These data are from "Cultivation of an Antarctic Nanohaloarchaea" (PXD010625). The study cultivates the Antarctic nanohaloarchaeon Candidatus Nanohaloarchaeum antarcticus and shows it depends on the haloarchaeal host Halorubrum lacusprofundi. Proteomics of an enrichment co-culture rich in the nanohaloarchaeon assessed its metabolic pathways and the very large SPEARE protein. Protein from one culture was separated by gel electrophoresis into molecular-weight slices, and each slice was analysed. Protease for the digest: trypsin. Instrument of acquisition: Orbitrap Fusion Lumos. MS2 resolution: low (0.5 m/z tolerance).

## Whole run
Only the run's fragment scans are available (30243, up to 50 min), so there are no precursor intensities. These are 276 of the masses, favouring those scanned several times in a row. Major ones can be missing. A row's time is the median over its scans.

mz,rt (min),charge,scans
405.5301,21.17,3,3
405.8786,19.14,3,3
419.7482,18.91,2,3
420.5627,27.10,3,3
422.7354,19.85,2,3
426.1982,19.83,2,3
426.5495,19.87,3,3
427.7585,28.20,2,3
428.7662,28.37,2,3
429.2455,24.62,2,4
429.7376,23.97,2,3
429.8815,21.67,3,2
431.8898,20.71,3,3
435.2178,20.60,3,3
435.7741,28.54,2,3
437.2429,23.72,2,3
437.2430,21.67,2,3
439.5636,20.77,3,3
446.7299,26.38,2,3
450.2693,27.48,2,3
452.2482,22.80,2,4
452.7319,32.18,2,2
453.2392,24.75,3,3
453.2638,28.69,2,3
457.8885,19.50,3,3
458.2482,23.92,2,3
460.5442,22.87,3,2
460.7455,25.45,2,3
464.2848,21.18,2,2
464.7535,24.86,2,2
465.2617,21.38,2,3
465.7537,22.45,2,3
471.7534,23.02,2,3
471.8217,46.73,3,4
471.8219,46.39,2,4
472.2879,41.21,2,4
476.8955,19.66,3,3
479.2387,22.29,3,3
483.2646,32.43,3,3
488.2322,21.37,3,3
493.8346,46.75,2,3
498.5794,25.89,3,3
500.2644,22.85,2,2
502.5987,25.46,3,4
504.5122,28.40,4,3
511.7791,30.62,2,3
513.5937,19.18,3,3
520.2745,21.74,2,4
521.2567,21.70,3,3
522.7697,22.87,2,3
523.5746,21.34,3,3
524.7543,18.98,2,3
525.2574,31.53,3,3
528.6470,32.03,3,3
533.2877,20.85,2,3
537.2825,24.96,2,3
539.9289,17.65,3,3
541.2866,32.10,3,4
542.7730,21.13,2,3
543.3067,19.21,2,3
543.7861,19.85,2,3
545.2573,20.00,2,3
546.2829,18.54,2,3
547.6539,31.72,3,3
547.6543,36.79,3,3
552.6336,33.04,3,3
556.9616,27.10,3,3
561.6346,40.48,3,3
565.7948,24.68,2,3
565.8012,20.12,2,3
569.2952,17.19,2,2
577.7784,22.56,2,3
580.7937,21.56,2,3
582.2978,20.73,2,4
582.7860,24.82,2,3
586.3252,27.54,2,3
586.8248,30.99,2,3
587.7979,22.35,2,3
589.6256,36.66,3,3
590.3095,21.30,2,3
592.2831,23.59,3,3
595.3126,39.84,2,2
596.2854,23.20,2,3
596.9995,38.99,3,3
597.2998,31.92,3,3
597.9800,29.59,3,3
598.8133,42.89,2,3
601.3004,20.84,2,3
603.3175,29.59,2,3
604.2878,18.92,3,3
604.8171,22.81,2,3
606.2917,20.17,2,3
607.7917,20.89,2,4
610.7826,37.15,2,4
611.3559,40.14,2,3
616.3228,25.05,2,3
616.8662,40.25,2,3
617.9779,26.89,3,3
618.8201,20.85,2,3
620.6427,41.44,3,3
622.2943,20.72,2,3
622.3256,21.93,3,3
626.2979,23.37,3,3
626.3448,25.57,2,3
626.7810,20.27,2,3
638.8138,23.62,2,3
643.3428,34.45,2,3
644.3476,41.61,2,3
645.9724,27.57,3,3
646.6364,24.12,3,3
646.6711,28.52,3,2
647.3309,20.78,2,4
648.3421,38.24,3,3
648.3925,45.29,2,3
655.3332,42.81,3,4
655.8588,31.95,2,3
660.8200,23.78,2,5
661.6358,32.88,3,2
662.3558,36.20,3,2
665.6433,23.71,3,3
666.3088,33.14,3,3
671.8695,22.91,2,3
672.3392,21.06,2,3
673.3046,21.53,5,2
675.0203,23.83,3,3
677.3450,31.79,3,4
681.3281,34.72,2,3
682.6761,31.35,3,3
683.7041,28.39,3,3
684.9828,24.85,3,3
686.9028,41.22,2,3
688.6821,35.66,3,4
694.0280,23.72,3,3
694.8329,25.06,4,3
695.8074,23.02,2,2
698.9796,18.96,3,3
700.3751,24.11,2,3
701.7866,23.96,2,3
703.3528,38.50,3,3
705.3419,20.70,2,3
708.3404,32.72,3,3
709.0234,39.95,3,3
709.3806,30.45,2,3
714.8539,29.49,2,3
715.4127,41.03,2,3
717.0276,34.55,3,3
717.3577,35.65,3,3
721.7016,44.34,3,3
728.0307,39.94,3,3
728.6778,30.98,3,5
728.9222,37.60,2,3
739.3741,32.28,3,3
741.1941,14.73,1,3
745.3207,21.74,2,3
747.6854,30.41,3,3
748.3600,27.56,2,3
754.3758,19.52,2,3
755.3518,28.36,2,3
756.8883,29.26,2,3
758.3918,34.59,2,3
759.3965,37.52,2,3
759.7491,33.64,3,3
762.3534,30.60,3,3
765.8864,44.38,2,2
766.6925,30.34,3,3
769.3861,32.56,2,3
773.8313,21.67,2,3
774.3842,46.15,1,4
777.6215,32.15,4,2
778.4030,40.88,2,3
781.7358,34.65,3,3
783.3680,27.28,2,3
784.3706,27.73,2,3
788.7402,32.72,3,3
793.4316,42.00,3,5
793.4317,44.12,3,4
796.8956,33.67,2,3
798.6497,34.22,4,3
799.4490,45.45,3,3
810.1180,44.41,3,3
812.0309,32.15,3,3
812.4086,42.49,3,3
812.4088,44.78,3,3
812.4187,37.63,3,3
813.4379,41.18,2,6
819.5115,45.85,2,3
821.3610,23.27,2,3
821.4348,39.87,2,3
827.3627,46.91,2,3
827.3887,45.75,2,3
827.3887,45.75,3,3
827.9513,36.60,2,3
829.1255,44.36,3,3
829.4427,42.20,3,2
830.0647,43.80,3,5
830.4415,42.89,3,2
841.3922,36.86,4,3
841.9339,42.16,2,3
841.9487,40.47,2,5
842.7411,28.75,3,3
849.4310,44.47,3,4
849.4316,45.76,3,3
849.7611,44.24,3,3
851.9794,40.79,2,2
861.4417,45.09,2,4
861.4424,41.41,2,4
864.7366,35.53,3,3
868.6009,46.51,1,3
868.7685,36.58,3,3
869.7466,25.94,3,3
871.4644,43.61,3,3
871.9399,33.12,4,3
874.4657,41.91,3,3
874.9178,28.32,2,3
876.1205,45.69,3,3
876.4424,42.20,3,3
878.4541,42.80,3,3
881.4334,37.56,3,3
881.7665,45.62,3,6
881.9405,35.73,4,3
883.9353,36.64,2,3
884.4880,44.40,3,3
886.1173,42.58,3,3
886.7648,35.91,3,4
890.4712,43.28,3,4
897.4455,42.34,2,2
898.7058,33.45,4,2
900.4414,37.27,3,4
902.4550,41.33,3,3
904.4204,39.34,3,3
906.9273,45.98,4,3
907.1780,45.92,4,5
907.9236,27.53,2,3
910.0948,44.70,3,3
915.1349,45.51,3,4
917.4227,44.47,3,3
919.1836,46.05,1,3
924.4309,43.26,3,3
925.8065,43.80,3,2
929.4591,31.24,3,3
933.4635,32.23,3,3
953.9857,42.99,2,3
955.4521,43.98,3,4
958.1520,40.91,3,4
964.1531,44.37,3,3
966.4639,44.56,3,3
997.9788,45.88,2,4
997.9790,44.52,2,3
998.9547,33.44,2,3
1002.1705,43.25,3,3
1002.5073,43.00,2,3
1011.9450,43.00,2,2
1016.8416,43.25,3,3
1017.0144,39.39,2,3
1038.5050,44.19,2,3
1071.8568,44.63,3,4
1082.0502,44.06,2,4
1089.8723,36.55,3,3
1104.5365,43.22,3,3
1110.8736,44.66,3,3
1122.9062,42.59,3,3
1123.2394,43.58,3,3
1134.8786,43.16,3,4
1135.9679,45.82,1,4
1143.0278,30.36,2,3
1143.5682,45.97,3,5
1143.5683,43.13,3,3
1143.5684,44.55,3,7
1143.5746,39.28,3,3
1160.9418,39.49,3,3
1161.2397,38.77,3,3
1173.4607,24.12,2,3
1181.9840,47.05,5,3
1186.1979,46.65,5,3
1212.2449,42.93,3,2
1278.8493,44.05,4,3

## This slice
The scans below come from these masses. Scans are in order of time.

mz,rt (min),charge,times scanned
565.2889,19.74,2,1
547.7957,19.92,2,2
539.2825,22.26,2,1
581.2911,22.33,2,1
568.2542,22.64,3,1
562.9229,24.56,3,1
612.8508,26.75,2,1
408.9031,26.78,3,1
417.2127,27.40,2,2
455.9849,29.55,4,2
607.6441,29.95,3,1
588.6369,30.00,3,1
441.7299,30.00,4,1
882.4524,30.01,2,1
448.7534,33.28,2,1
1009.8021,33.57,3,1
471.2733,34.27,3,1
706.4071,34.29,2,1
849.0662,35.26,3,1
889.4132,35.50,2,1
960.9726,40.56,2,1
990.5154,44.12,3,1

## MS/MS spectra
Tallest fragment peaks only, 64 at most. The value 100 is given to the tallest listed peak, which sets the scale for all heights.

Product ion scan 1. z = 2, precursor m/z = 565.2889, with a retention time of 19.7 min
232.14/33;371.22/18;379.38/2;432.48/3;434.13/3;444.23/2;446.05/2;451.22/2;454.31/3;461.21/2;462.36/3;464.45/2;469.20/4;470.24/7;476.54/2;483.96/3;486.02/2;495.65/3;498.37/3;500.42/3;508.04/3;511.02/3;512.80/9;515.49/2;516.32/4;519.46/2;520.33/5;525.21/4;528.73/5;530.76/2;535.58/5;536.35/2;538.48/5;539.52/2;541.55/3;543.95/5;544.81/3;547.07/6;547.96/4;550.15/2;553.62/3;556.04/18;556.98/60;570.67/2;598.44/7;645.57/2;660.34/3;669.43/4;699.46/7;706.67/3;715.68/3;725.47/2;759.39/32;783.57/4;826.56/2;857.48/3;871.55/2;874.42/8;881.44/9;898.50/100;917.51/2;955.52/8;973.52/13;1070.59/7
Call: RVDVQANDGR (secure, 99%)
Assignments: y2 = 232.14 | b3 = 371.22 | y4-NH3 = 444.23 | y4 = 461.21 | b4 = 470.24 | precursor-H2O(2+) = 556.04 | b5 = 598.44 | y6 = 660.34 | b6 = 669.43 | y7 = 759.39 | b7 = 783.57 | y8-NH3 = 857.48 | y8 = 874.42 | b8-NH3 = 881.44 | b8 = 898.50 | y9 = 973.52

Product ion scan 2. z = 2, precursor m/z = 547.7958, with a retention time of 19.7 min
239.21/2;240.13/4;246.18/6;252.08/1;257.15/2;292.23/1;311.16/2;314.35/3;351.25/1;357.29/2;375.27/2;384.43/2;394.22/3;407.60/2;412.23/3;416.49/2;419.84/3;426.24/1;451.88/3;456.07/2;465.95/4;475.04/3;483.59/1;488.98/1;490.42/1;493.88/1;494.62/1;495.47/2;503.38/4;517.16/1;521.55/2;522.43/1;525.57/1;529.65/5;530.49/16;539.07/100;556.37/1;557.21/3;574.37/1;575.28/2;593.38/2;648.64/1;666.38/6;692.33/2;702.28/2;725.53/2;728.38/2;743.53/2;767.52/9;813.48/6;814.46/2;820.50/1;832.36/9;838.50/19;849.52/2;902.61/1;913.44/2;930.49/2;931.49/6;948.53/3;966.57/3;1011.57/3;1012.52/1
Call: QQATYKEVK (secure, 99%)
Assignments: b2-NH3 = 240.13 | y2 = 246.18 | b3-NH3 = 311.16 | y6(2+) = 384.43 | b4-NH3 = 412.23 | y7(2+) = 419.84 | y4 = 503.38 | precursor-H2O(2+) = 539.07 | y5 = 666.38 | y6 = 767.52 | b7-NH3 = 832.36 | y7 = 838.50 | b7 = 849.52 | b8-H2O = 930.49 | b8-NH3 = 931.49 | y8 = 966.57

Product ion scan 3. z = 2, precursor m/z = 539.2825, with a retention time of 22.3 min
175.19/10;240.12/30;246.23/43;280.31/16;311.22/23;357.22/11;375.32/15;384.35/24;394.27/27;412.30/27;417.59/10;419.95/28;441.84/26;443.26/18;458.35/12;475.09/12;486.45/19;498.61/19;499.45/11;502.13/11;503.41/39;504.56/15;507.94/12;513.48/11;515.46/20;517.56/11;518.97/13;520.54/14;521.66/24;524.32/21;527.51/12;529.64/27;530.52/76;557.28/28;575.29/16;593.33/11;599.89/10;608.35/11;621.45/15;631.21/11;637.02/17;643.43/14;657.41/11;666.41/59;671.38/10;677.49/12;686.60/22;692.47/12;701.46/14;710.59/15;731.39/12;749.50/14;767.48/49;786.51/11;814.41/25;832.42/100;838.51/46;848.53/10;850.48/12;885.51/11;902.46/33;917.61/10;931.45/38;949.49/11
Against scan 2, the neutral mass is about 17.03 Da lighter. Recurring here: scan 2's y2, y4, y5, y6, y7 and y7(2+). Shifted by that mass: scan 2's b7 to 832.42.
Call: [Gln->pyro-Glu]-QQATYKEVK (secure, 99%)
Assignments: b2 = 240.12 | y2 = 246.23 | b3 = 311.22 | y3-H2O = 357.22 | y3 = 375.32 | b4-H2O = 394.27 | b4 = 412.30 | y7(2+) = 419.95 | y4 = 503.41 | y4 M+1 = 504.56 | precursor-H2O(2+) = 530.52 | b5-H2O = 557.28 | b5 = 575.29 | y5 = 666.41 | y6-H2O = 749.50 | y6 = 767.48 | b7-H2O = 814.41 | b7 = 832.42 | y7 = 838.51 | b8 = 931.45 | y8-NH3 = 949.49

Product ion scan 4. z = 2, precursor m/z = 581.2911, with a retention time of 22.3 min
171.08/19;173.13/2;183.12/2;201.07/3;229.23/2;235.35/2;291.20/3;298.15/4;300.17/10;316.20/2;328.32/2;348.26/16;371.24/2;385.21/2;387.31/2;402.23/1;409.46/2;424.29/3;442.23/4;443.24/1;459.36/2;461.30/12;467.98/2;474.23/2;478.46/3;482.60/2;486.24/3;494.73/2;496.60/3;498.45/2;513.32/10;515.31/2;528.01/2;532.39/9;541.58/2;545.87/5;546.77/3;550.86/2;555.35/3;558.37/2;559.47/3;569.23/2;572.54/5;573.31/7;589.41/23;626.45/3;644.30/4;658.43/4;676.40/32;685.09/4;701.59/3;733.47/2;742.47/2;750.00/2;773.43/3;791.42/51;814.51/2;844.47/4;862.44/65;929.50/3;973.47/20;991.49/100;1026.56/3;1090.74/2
Call: AVEADSGAIGGSK (secure, 99%)
Assignments: b2 = 171.08 | y3 = 291.20 | b3 = 300.17 | y4 = 348.26 | b4 = 371.24 | y5 = 461.30 | b5 = 486.24 | y6 = 532.39 | y12(2+) = 545.87 | b6-H2O = 555.35 | b6 = 573.31 | y7 = 589.41 | y8-H2O = 658.43 | y8 = 676.40 | y9-H2O = 773.43 | y9 = 791.42 | b9 = 814.51 | y10-H2O = 844.47 | y10 = 862.44 | y11-H2O = 973.47 | y11 = 991.49

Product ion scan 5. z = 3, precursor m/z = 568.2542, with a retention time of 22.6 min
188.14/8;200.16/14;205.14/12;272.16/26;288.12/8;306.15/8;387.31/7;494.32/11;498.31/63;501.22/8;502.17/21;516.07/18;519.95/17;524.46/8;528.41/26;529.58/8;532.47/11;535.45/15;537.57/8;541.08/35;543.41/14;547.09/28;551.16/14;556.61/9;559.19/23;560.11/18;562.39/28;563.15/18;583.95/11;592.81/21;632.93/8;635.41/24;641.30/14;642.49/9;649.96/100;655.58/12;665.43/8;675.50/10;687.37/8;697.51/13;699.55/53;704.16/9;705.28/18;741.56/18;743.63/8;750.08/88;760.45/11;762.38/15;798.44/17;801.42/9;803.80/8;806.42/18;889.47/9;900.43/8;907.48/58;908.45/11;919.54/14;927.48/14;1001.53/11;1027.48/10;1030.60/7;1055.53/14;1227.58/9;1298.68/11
Call: GM[Oxidation]TVNEQEYHPEPR (secure, 99%)
Assignments: b2 = 205.14 | y2 = 272.16 | b3-H2O = 288.12 | b3 = 306.15 | b4-H2O = 387.31 | y4 = 498.31 | b5-H2O = 501.22 | y8(2+) = 528.41 | precursor-H2O(3+) = 562.39 | y9-H2O(2+) = 583.95 | y9(2+) = 592.81 | y5 = 635.41 | y10(2+) = 649.96 | y11(2+) = 699.55 | y12(2+) = 750.08 | y6 = 798.44 | y7 = 927.48 | y8 = 1055.53 | y10 = 1298.68

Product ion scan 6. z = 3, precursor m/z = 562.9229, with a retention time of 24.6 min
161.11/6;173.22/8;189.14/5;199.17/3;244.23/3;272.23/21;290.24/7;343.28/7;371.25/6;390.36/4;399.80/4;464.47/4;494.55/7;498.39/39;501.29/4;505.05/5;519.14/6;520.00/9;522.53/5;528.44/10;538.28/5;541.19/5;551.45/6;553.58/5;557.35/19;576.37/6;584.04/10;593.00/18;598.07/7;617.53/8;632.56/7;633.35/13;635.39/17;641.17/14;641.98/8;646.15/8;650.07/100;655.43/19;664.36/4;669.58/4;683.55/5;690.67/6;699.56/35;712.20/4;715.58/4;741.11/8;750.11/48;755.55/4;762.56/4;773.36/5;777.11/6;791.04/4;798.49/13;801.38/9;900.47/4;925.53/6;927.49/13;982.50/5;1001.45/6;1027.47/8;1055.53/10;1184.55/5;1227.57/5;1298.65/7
Relative to scan 5, the neutral mass is about 15.99 Da lighter. Shared peaks include that scan's y7, y8, y8(2+), y9(2+), y10, y10(2+), y11(2+) and y12(2+). Shifted by that mass: that scan's b2 to 189.14, b3 to 290.24.
Call: GMTVNEQEYHPEPR (secure, 99%)
Assignments: a2 = 161.11 | b2 = 189.14 | y2 = 272.23 | b3 = 290.24 | b4-H2O = 371.25 | y6(2+) = 399.80 | y7(2+) = 464.47 | y4 = 498.39 | y8(2+) = 528.44 | precursor-H2O(3+) = 557.35 | y9-H2O(2+) = 584.04 | y9(2+) = 593.00 | y5 = 635.39 | y10-H2O(2+) or y10-NH3(2+) = 641.17 | y10(2+) = 650.07 | y11(2+) = 699.56 | y12-H2O(2+) = 741.11 | y12(2+) = 750.11 | y6 = 798.49 | y7 = 927.49 | y8 = 1055.53 | y9 = 1184.55 | y10 = 1298.65

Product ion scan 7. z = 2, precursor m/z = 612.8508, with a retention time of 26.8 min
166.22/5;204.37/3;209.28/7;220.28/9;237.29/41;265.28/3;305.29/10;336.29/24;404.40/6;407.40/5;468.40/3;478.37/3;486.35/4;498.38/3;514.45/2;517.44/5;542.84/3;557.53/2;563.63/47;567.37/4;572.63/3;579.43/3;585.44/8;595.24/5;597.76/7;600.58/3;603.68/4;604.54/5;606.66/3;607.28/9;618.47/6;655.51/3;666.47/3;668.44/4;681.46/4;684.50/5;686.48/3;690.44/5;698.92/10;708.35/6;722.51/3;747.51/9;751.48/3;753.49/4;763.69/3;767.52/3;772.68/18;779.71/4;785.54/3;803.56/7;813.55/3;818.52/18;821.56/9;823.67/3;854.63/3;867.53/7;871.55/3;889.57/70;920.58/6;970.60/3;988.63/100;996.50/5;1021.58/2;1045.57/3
Call: VHVAAETLVTGK (secure, 99%)
Assignments: a2 = 209.28 | b2-NH3 = 220.28 | b2 = 237.29 | y3 = 305.29 | b3 = 336.29 | y4 = 404.40 | b4 = 407.40 | b5 = 478.37 | y5 = 517.44 | y11(2+) = 563.63 | a6 = 579.43 | b6 = 607.28 | y6 = 618.47 | b7-H2O = 690.44 | y7 = 747.51 | b8-H2O = 803.56 | y8 = 818.52 | b8 = 821.56 | y9-H2O = 871.55 | y9 = 889.57 | b9 = 920.58 | y10-H2O = 970.60 | y10 = 988.63 | b10 = 1021.58

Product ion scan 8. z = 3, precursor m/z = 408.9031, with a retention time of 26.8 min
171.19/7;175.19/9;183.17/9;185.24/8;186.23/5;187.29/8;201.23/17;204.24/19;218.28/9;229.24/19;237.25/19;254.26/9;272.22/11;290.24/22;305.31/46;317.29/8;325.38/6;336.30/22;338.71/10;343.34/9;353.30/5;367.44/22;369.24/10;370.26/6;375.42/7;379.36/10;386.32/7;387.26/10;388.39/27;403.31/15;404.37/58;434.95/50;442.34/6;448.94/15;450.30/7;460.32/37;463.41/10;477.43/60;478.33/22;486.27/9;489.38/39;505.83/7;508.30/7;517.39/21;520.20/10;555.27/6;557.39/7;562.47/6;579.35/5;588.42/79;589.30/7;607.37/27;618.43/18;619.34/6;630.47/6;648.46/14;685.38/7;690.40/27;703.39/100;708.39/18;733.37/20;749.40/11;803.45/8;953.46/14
Same neutral mass as scan 7, in a different charge state and at about the same time. Recurring here: scan 7's b2, b3, b6, y3, y4, y5 and y6.
Call: VHVAAETLVTGK (secure, 99%)
Assignments: y2 = 204.24 | b2 = 237.25 | y3 = 305.31 | b3 = 336.30 | a4 = 379.36 | y4-H2O = 386.32 | y4-NH3 = 387.26 | precursor-H2O(3+) = 403.31 | y4 = 404.37 | b5-H2O = 460.32 | y5 = 517.39 | b6 = 607.37 | y6 = 618.43 | y6 M+1 = 619.34 | b7-H2O = 690.40 | b7 = 708.39 | b8-H2O = 803.45

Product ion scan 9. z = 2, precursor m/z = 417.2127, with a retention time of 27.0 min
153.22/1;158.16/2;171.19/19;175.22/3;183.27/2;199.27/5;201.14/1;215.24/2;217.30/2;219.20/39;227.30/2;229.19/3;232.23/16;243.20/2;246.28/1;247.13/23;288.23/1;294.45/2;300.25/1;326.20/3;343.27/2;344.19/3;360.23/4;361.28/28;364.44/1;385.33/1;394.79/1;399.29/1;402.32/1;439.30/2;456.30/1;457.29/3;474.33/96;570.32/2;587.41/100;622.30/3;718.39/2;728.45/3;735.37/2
Call: DMIIEGR (secure, 99%)
Assignments: y1 = 175.22 | y2-NH3 = 215.24 | a2 = 219.20 | b2-H2O = 229.19 | y2 = 232.23 | b2 = 247.13 | y5(2+) = 294.45 | y3-H2O = 343.27 | y3-NH3 = 344.19 | b3 = 360.23 | y3 = 361.28 | y4-NH3 = 457.29 | y4 = 474.33 | y5 = 587.41

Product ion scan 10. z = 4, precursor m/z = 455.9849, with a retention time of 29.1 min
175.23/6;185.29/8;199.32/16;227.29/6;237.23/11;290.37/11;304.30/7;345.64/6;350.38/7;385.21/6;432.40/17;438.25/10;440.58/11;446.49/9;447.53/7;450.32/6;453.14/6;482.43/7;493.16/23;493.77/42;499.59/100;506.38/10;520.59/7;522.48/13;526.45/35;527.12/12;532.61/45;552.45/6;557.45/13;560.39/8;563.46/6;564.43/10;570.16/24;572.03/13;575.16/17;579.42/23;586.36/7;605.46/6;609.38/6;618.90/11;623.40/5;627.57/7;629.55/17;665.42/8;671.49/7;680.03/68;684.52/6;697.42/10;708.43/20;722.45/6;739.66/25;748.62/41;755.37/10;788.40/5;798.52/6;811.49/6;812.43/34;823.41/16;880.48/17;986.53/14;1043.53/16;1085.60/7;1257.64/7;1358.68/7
Call: LIVHTDVYD[Carbamidomethyl]EFKER (uncertain, 55%); else LIVHTD[Carbamidomethyl]VYDEFKER (outside chance, 20%)
Assignments (top candidate): y1 = 175.23 | a2 = 199.32 | b2 = 227.29 | y4(2+) = 290.37 | y2 = 304.30 | y3 = 432.40 | y11(3+) = 499.59 | y7(2+) = 522.48 | y12(3+) = 532.61 | b9(2+) = 557.45 | b5 = 564.43 | y13(3+) = 570.16 | y8(2+) = 572.03 | y4 = 579.42 | y9(2+) = 629.55 | y10(2+) = 680.03 | y5 = 708.43 | y11(2+) = 748.62 | y6 = 880.48 | y7 = 1043.53 | y9 = 1257.64 | y10 = 1358.68

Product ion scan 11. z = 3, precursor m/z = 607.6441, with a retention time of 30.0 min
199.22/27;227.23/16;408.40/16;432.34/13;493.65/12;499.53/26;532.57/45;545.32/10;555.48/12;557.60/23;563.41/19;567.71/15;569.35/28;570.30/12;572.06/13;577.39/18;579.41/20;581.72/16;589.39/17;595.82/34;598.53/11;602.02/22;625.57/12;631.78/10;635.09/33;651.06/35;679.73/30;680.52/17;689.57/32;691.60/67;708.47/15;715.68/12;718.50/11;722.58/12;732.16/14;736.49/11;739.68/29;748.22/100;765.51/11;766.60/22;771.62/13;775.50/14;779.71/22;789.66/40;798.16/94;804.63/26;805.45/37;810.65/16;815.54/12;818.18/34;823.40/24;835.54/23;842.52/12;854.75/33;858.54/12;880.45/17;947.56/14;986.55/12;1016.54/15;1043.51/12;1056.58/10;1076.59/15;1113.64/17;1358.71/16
Call: LIVHTD[Carbamidomethyl]VYDEFKER (uncertain, 50%); else LIVH[Carbamidomethyl]TDVYDEFKER (outside chance, 20%)
Assignments (top candidate): a2 = 199.22 | b2 = 227.23 | y3 = 432.34 | y11(3+) or b8(2+) = 499.53 | y12(3+) = 532.57 | b9(2+) = 557.60 | y4 = 579.41 | precursor-H2O(3+) = 602.02 | y10(2+) = 679.73 | y5 = 708.47 | b6-H2O = 718.50 | b6 = 736.49 | y11(2+) = 748.22 | y12(2+) = 798.16 | y6-H2O = 805.45 | y6 = 823.40 | b7 = 835.54 | y13(2+) = 854.75 | y7 = 986.55 | b9 = 1113.64 | y10 = 1358.71

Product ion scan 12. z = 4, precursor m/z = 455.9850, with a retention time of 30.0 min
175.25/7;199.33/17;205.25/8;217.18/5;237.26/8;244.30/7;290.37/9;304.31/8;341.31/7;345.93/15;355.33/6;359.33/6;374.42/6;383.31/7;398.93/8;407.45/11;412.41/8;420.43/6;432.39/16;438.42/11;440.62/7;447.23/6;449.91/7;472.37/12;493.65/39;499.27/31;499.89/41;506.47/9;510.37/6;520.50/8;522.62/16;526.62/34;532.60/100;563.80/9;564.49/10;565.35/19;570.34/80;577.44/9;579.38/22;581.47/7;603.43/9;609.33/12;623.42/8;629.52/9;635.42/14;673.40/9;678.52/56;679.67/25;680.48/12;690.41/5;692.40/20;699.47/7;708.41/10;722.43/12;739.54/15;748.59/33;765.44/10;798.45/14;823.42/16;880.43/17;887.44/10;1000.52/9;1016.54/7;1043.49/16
Call: LIVHTD[Carbamidomethyl]VYDEFKER (outside chance, 20%); else LIVHTDVYDE[Carbamidomethyl]FKER (outside chance, 20%); else [Carbamidomethyl]-LIVHTDVYDEFKER (outside chance, 15%); else LIVHTDVYD[Carbamidomethyl]EFKER (outside chance, 10%)
Assignments (top candidate): y1 = 175.25 | a2 = 199.33 | y4(2+) = 290.37 | y2 = 304.31 | y6(2+) = 412.41 | y3 = 432.39 | y7(2+) = 493.65 | b8(2+) = 499.89 | y12(3+) = 532.60 | b5 = 564.49 | y13(3+) = 570.34 | y4 = 579.38 | y9(2+) = 629.52 | y5-H2O = 690.41 | y5 = 708.41 | y11-H2O(2+) = 739.54 | y11(2+) = 748.59 | y6 = 823.42

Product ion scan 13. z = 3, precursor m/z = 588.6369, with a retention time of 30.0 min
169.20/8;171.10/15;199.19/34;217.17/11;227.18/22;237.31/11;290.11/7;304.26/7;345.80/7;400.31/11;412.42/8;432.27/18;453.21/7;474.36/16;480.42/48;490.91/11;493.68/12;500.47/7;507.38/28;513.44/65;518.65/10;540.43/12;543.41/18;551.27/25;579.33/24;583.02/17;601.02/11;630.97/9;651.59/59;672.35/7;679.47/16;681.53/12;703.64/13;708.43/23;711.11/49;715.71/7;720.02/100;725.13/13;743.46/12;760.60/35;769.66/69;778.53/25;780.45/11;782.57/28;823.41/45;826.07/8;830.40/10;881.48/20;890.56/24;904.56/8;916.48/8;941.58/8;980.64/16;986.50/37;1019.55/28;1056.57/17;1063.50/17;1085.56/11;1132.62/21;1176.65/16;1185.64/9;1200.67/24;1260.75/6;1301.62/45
Call: LIVHTDVYDEFKER (secure, 99%)
Assignments: a2 = 199.19 | b2 = 227.18 | y4(2+) = 290.11 | y2 = 304.26 | y5-H2O(2+) = 345.80 | y6(2+) = 412.42 | y3 = 432.27 | y11(3+) = 480.42 | y7(2+) = 493.68 | y12(3+) = 513.44 | y8(2+) = 543.41 | y13(3+) = 551.27 | y4 = 579.33 | precursor-H2O(3+) = 583.02 | y9(2+) = 601.02 | y10(2+) = 651.59 | b6 = 679.47 | y5 = 708.43 | y11(2+) = 720.02 | y12(2+) = 769.66 | b7 = 778.53 | y6 = 823.41 | y13(2+) = 826.07 | b8 = 941.58 | y7 = 986.50 | b9 = 1056.57 | y8 = 1085.56 | b10 = 1185.64 | y9 = 1200.67 | y10 = 1301.62

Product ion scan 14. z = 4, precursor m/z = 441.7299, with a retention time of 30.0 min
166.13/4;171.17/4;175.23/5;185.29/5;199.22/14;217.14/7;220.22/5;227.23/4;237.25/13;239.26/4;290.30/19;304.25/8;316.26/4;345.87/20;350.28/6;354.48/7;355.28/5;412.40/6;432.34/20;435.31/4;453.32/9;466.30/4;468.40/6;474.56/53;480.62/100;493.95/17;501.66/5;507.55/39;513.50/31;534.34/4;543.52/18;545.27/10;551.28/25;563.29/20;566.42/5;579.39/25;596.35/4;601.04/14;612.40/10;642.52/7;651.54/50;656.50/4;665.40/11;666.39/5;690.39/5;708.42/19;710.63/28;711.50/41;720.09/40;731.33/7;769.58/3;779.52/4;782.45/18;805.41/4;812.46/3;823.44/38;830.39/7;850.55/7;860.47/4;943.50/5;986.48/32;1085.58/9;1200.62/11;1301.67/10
The same neutral mass as scan 13, in a different charge state and at about the same time. Shared peaks include that scan's y9(2+), y10, y10(2+), y11(2+), y11(3+), y12(2+), y12(3+) and y13(3+).
Call: LIVHTDVYDEFKER (secure, 99%)
Assignments: y1 = 175.23 | a2 = 199.22 | b2 = 227.23 | y4(2+) = 290.30 | y2 = 304.25 | y6(2+) = 412.40 | y3 = 432.34 | a4 = 435.31 | y11(3+) = 480.62 | y7(2+) = 493.95 | y12(3+) = 513.50 | y8-H2O(2+) = 534.34 | y8(2+) = 543.52 | y13(3+) = 551.28 | y4 = 579.39 | y9(2+) = 601.04 | y10-H2O(2+) = 642.52 | y10(2+) = 651.54 | y5-H2O = 690.39 | y5 = 708.42 | y11(2+) = 720.09 | y12(2+) = 769.58 | y6-H2O = 805.41 | y6 = 823.44 | y7 = 986.48 | y8 = 1085.58 | y9 = 1200.62 | y10 = 1301.67

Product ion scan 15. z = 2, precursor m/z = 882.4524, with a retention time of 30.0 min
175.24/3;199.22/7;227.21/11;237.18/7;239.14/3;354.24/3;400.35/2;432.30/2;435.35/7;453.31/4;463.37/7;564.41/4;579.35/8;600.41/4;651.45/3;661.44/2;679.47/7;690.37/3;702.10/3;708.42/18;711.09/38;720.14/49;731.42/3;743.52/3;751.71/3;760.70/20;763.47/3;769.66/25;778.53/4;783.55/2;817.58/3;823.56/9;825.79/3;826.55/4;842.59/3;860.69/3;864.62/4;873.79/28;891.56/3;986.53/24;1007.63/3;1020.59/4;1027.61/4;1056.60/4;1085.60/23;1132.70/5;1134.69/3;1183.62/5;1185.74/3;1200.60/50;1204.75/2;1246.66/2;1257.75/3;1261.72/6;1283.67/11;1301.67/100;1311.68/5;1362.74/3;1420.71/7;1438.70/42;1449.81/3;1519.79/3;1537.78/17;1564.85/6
Same neutral mass as scan 14, in a different charge state and at about the same time. Shared peaks include scan 14's y5, y6, y7, y8, y9, y10, y11(2+) and y12(2+).
Call: LIVHTDVYDEFKER (secure, 99%)
Assignments: y1 = 175.24 | a2 = 199.22 | b2 = 227.21 | y3 = 432.30 | a4 = 435.35 | b4 = 463.37 | b5 = 564.41 | y4 = 579.35 | b6-H2O = 661.44 | b6 = 679.47 | y5-H2O = 690.37 | y5 = 708.42 | y11-H2O(2+) = 711.09 | y11(2+) = 720.14 | y12-H2O(2+) = 760.70 | y12(2+) = 769.66 | b7 = 778.53 | y6 = 823.56 | precursor-H2O(2+) = 873.79 | y7 = 986.53 | b9 = 1056.60 | y8 = 1085.60 | y9-NH3 = 1183.62 | b10 = 1185.74 | y9 = 1200.60 | y10-H2O = 1283.67 | y10 = 1301.67 | y11-H2O = 1420.71 | y11 = 1438.70 | y12-H2O = 1519.79 | y12 = 1537.78

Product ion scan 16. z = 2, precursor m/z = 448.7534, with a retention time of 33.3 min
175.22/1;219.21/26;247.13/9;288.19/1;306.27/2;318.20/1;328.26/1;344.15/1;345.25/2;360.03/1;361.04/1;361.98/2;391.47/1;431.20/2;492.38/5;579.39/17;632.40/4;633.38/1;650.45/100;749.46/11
Call: FVASFLGR (secure, 99%)
Assignments: a2 = 219.21 | b2 = 247.13 | b3 = 318.20 | y3 = 345.25 | y4 = 492.38 | y5 = 579.39 | y6-H2O = 632.40 | y6 = 650.45 | y7 = 749.46

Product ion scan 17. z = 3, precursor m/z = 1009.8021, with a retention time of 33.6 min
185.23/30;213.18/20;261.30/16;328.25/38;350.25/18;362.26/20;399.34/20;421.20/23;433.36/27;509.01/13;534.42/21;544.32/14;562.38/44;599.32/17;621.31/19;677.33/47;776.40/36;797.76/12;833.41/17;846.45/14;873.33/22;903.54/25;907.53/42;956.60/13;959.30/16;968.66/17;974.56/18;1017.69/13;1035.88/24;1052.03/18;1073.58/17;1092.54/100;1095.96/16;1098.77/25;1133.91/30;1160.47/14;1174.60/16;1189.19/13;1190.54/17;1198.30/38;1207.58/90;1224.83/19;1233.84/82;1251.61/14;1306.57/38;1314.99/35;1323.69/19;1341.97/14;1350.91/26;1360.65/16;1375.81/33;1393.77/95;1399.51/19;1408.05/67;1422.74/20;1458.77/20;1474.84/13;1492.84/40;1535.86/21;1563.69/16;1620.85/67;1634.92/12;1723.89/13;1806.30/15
Call: IVDAYAEAMEEGKGAVSVDGQMVDEATNK (secure, 99%)
Assignments: a2 = 185.23 | b2 = 213.18 | y2 = 261.30 | b3 = 328.25 | y3 = 362.26 | b4 = 399.34 | y4 = 433.36 | a5 = 534.42 | b5-H2O or y5-H2O = 544.32 | y5 or b5 = 562.38 | y6 = 677.33 | y7 = 776.40 | b8 = 833.41 | y18(2+) = 903.54 | y8 = 907.53 | y9-H2O = 1017.69 | b21-H2O(2+) = 1052.03 | y10 = 1092.54 | y22(2+) = 1133.91 | y23-H2O(2+) = 1189.19 | y11-NH3 = 1190.54 | y23(2+) = 1198.30 | y11 = 1207.58 | b24-H2O(2+) or y24-H2O(2+) = 1224.83 | y24(2+) or b24(2+) = 1233.84 | a12 = 1251.61 | y12 = 1306.57 | y25(2+) = 1314.99 | y26(2+) = 1350.91 | y13 = 1393.77 | y27(2+) = 1408.05 | y14 = 1492.84 | b15 = 1535.86 | y15 = 1563.69 | y16 = 1620.85 | b16 = 1634.92

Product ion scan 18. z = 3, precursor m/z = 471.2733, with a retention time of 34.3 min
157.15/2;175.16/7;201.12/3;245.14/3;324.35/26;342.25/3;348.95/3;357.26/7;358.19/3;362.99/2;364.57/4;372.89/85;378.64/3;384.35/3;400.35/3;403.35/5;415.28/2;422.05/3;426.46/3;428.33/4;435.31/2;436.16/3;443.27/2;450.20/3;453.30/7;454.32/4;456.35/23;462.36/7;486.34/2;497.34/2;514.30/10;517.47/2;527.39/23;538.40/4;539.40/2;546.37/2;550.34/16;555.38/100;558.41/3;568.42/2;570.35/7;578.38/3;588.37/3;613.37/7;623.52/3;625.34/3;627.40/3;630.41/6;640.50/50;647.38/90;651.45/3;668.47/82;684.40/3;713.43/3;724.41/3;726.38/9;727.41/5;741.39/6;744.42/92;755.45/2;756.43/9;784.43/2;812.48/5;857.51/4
Call: RAEVVIPPFIDR (secure, 99%)
Assignments: y1-H2O = 157.15 | y1 = 175.16 | y5(2+) = 324.35 | b3 = 357.26 | y6(2+) = 372.89 | y3 = 403.35 | b4 = 456.35 | a5 = 527.39 | y4 = 550.34 | b5 = 555.38 | y5-NH3 = 630.41 | y5 = 647.38 | b6 = 668.47 | y6-H2O = 726.38 | y6 = 744.42 | y7 = 857.51

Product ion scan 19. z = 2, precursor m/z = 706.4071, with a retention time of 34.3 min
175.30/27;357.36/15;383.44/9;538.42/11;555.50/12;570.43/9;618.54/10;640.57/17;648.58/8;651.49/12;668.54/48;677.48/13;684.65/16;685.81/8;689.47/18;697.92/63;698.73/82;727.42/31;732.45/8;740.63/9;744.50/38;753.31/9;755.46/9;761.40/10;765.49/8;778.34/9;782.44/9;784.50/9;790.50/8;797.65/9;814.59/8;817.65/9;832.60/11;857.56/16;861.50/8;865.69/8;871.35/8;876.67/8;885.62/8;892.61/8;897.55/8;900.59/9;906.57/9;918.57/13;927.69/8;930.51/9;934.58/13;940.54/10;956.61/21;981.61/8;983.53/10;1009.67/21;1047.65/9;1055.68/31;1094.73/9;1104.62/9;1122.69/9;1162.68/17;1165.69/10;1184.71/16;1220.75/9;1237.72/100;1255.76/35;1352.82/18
Same neutral mass as scan 18, at another charge and at about the same time. Recurring here: scan 18's b3, b5, b6, y1, y6 and y7.
Call: RAEVVIPPFIDR (secure, 99%)
Assignments: y1 = 175.30 | b3 = 357.36 | b7(2+) = 383.44 | b5-NH3 = 538.42 | b5 = 555.50 | b6-NH3 = 651.49 | b6 = 668.54 | y6-NH3 = 727.42 | y6 = 744.50 | b7 = 765.49 | y7 = 857.56 | y8 = 956.61 | b9 = 1009.67 | y9 = 1055.68 | a10 = 1094.73 | b10 = 1122.69 | y10 = 1184.71 | b11-NH3 = 1220.75 | b11 = 1237.72 | y11 = 1255.76

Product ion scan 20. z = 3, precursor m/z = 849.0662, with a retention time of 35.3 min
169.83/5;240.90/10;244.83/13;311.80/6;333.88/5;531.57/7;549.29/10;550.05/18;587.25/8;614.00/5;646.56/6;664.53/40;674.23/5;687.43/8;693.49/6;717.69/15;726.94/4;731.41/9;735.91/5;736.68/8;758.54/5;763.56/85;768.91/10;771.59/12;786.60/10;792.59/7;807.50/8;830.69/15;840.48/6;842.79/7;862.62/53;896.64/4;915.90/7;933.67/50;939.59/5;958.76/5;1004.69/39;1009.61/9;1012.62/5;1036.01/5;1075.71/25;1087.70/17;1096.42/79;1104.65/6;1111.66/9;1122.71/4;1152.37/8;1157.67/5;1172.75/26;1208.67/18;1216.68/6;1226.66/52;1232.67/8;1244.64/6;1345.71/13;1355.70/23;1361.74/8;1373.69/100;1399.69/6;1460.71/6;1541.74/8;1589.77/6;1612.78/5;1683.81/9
Call: ESFAVDHPEVDFPAAAVVDSESAR (secure, 99%)
Assignments: y5-H2O = 531.57 | y5 = 549.29 | y12(2+) = 587.25 | b11(2+) = 614.00 | y6-H2O = 646.56 | y6 = 664.53 | b12(2+) = 687.43 | b13(2+) = 735.91 | y7 = 763.56 | b14(2+) = 771.59 | b7 = 786.60 | b16(2+) = 842.79 | y8 = 862.62 | y9 = 933.67 | y10 = 1004.69 | b9 = 1012.62 | y11 = 1075.71 | b10 = 1111.66 | y12 = 1172.75 | b11-H2O or y23(2+) = 1208.67 | b11 = 1226.66 | b12-H2O = 1355.70 | b12 = 1373.69 | b14 = 1541.74 | b15 = 1612.78 | b16 = 1683.81

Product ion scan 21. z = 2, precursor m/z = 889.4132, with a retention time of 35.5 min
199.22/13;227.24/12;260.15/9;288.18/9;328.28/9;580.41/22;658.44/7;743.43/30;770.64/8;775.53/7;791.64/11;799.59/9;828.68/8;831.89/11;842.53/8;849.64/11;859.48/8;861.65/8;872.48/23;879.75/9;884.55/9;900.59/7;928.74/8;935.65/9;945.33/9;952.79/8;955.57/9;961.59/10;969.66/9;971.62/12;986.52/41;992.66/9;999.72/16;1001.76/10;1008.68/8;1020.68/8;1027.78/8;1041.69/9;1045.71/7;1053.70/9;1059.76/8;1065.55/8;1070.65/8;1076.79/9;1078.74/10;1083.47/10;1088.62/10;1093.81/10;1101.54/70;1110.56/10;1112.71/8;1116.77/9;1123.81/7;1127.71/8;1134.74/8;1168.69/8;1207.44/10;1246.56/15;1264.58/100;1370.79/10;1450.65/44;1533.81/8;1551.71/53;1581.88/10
Call: ILTWYDNEYGFSNR (secure, 99%)
Assignments: a2 = 199.22 | b2 = 227.24 | b3 = 328.28 | y5 = 580.41 | y6 = 743.43 | b6-NH3 = 775.53 | y7 = 872.48 | y8 = 986.52 | y9 = 1101.54 | y10-H2O = 1246.56 | y10 = 1264.58 | y11 = 1450.65 | y12-H2O = 1533.81 | y12 = 1551.71

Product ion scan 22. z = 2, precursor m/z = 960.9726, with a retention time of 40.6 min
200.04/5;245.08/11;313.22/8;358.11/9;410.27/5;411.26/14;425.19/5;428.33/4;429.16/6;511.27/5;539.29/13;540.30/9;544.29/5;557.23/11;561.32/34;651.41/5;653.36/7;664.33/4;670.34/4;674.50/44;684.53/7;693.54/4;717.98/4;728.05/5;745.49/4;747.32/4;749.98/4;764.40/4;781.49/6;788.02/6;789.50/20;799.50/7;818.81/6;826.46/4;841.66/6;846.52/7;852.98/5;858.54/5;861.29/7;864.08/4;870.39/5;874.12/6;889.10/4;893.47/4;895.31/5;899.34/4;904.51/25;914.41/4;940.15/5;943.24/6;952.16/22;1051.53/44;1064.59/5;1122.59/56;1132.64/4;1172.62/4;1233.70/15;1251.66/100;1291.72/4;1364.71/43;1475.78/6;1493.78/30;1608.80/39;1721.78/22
Call: QALDEIEAFDDLPFAAR (secure, 99%)
Assignments: b2 = 200.04 | b3 = 313.22 | b4-H2O = 410.27 | b4-NH3 = 411.26 | b4 = 428.33 | b5-H2O = 539.29 | y5-NH3 = 544.29 | b5 = 557.23 | y5 = 561.32 | b6-NH3 = 653.36 | b6 = 670.34 | y6 = 674.50 | y13(2+) = 747.32 | b7-H2O = 781.49 | y7 = 789.50 | b7 = 799.50 | b8 = 870.39 | y8 = 904.51 | precursor-H2O(2+) = 952.16 | y9 = 1051.53 | y10 = 1122.59 | b10 = 1132.64 | y11-H2O = 1233.70 | y11 = 1251.66 | y12 = 1364.71 | y13-H2O = 1475.78 | y13 = 1493.78 | y14 = 1608.80 | y15 = 1721.78

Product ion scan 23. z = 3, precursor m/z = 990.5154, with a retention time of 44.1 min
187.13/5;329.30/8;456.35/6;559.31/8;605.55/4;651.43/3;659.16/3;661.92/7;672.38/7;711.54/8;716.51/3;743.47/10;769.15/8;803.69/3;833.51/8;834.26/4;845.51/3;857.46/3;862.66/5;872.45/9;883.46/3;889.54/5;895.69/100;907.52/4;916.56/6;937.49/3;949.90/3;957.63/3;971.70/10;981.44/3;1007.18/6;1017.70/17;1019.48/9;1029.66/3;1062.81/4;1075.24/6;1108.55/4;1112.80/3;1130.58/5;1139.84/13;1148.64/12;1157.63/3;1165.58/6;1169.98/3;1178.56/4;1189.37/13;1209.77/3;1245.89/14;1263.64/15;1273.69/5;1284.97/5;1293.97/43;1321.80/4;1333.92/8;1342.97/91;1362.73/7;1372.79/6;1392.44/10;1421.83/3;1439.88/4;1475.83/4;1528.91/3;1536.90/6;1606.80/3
Call: SVVPPLVEDGRTLMLVDEFEAITEPGR (secure, 99%)
Assignments: b2 = 187.13 | y3 = 329.30 | y5 = 559.31 | y6 = 672.38 | y7 = 743.47 | y8 = 872.45 | y24(3+) = 895.69 | y18(2+) = 1017.70 | y9 = 1019.48 | y19(2+) = 1075.24 | y20(2+) = 1139.84 | y10 = 1148.64 | y21(2+) = 1189.37 | y22(2+) = 1245.89 | y11 = 1263.64 | y23(2+) = 1293.97 | y24-H2O(2+) = 1333.92 | y24(2+) = 1342.97 | y12 = 1362.73 | y25(2+) = 1392.44 | y13 = 1475.83 | y14 = 1606.80

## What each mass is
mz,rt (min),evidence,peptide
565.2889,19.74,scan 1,RVDVQANDGR
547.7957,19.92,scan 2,QQATYKEVK
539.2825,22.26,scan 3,[Gln->pyro-Glu]-QQATYKEVK
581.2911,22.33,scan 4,AVEADSGAIGGSK
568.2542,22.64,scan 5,GM[Oxidation]TVNEQEYHPEPR
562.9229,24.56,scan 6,GMTVNEQEYHPEPR
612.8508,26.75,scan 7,VHVAAETLVTGK
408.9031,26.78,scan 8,VHVAAETLVTGK
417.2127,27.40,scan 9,DMIIEGR
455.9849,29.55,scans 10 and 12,LIVHTDVYD[Carbamidomethyl]EFKER (uncertain)
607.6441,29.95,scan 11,LIVHTD[Carbamidomethyl]VYDEFKER (uncertain)
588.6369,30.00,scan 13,LIVHTDVYDEFKER
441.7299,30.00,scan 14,LIVHTDVYDEFKER
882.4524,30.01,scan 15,LIVHTDVYDEFKER
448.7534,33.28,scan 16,FVASFLGR
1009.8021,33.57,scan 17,IVDAYAEAMEEGKGAVSVDGQMVDEATNK
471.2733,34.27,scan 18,RAEVVIPPFIDR
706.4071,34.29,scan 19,RAEVVIPPFIDR
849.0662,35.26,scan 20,ESFAVDHPEVDFPAAAVVDSESAR
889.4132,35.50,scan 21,ILTWYDNEYGFSNR
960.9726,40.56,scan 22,QALDEIEAFDDLPFAAR
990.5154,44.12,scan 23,SVVPPLVEDGRTLMLVDEFEAITEPGR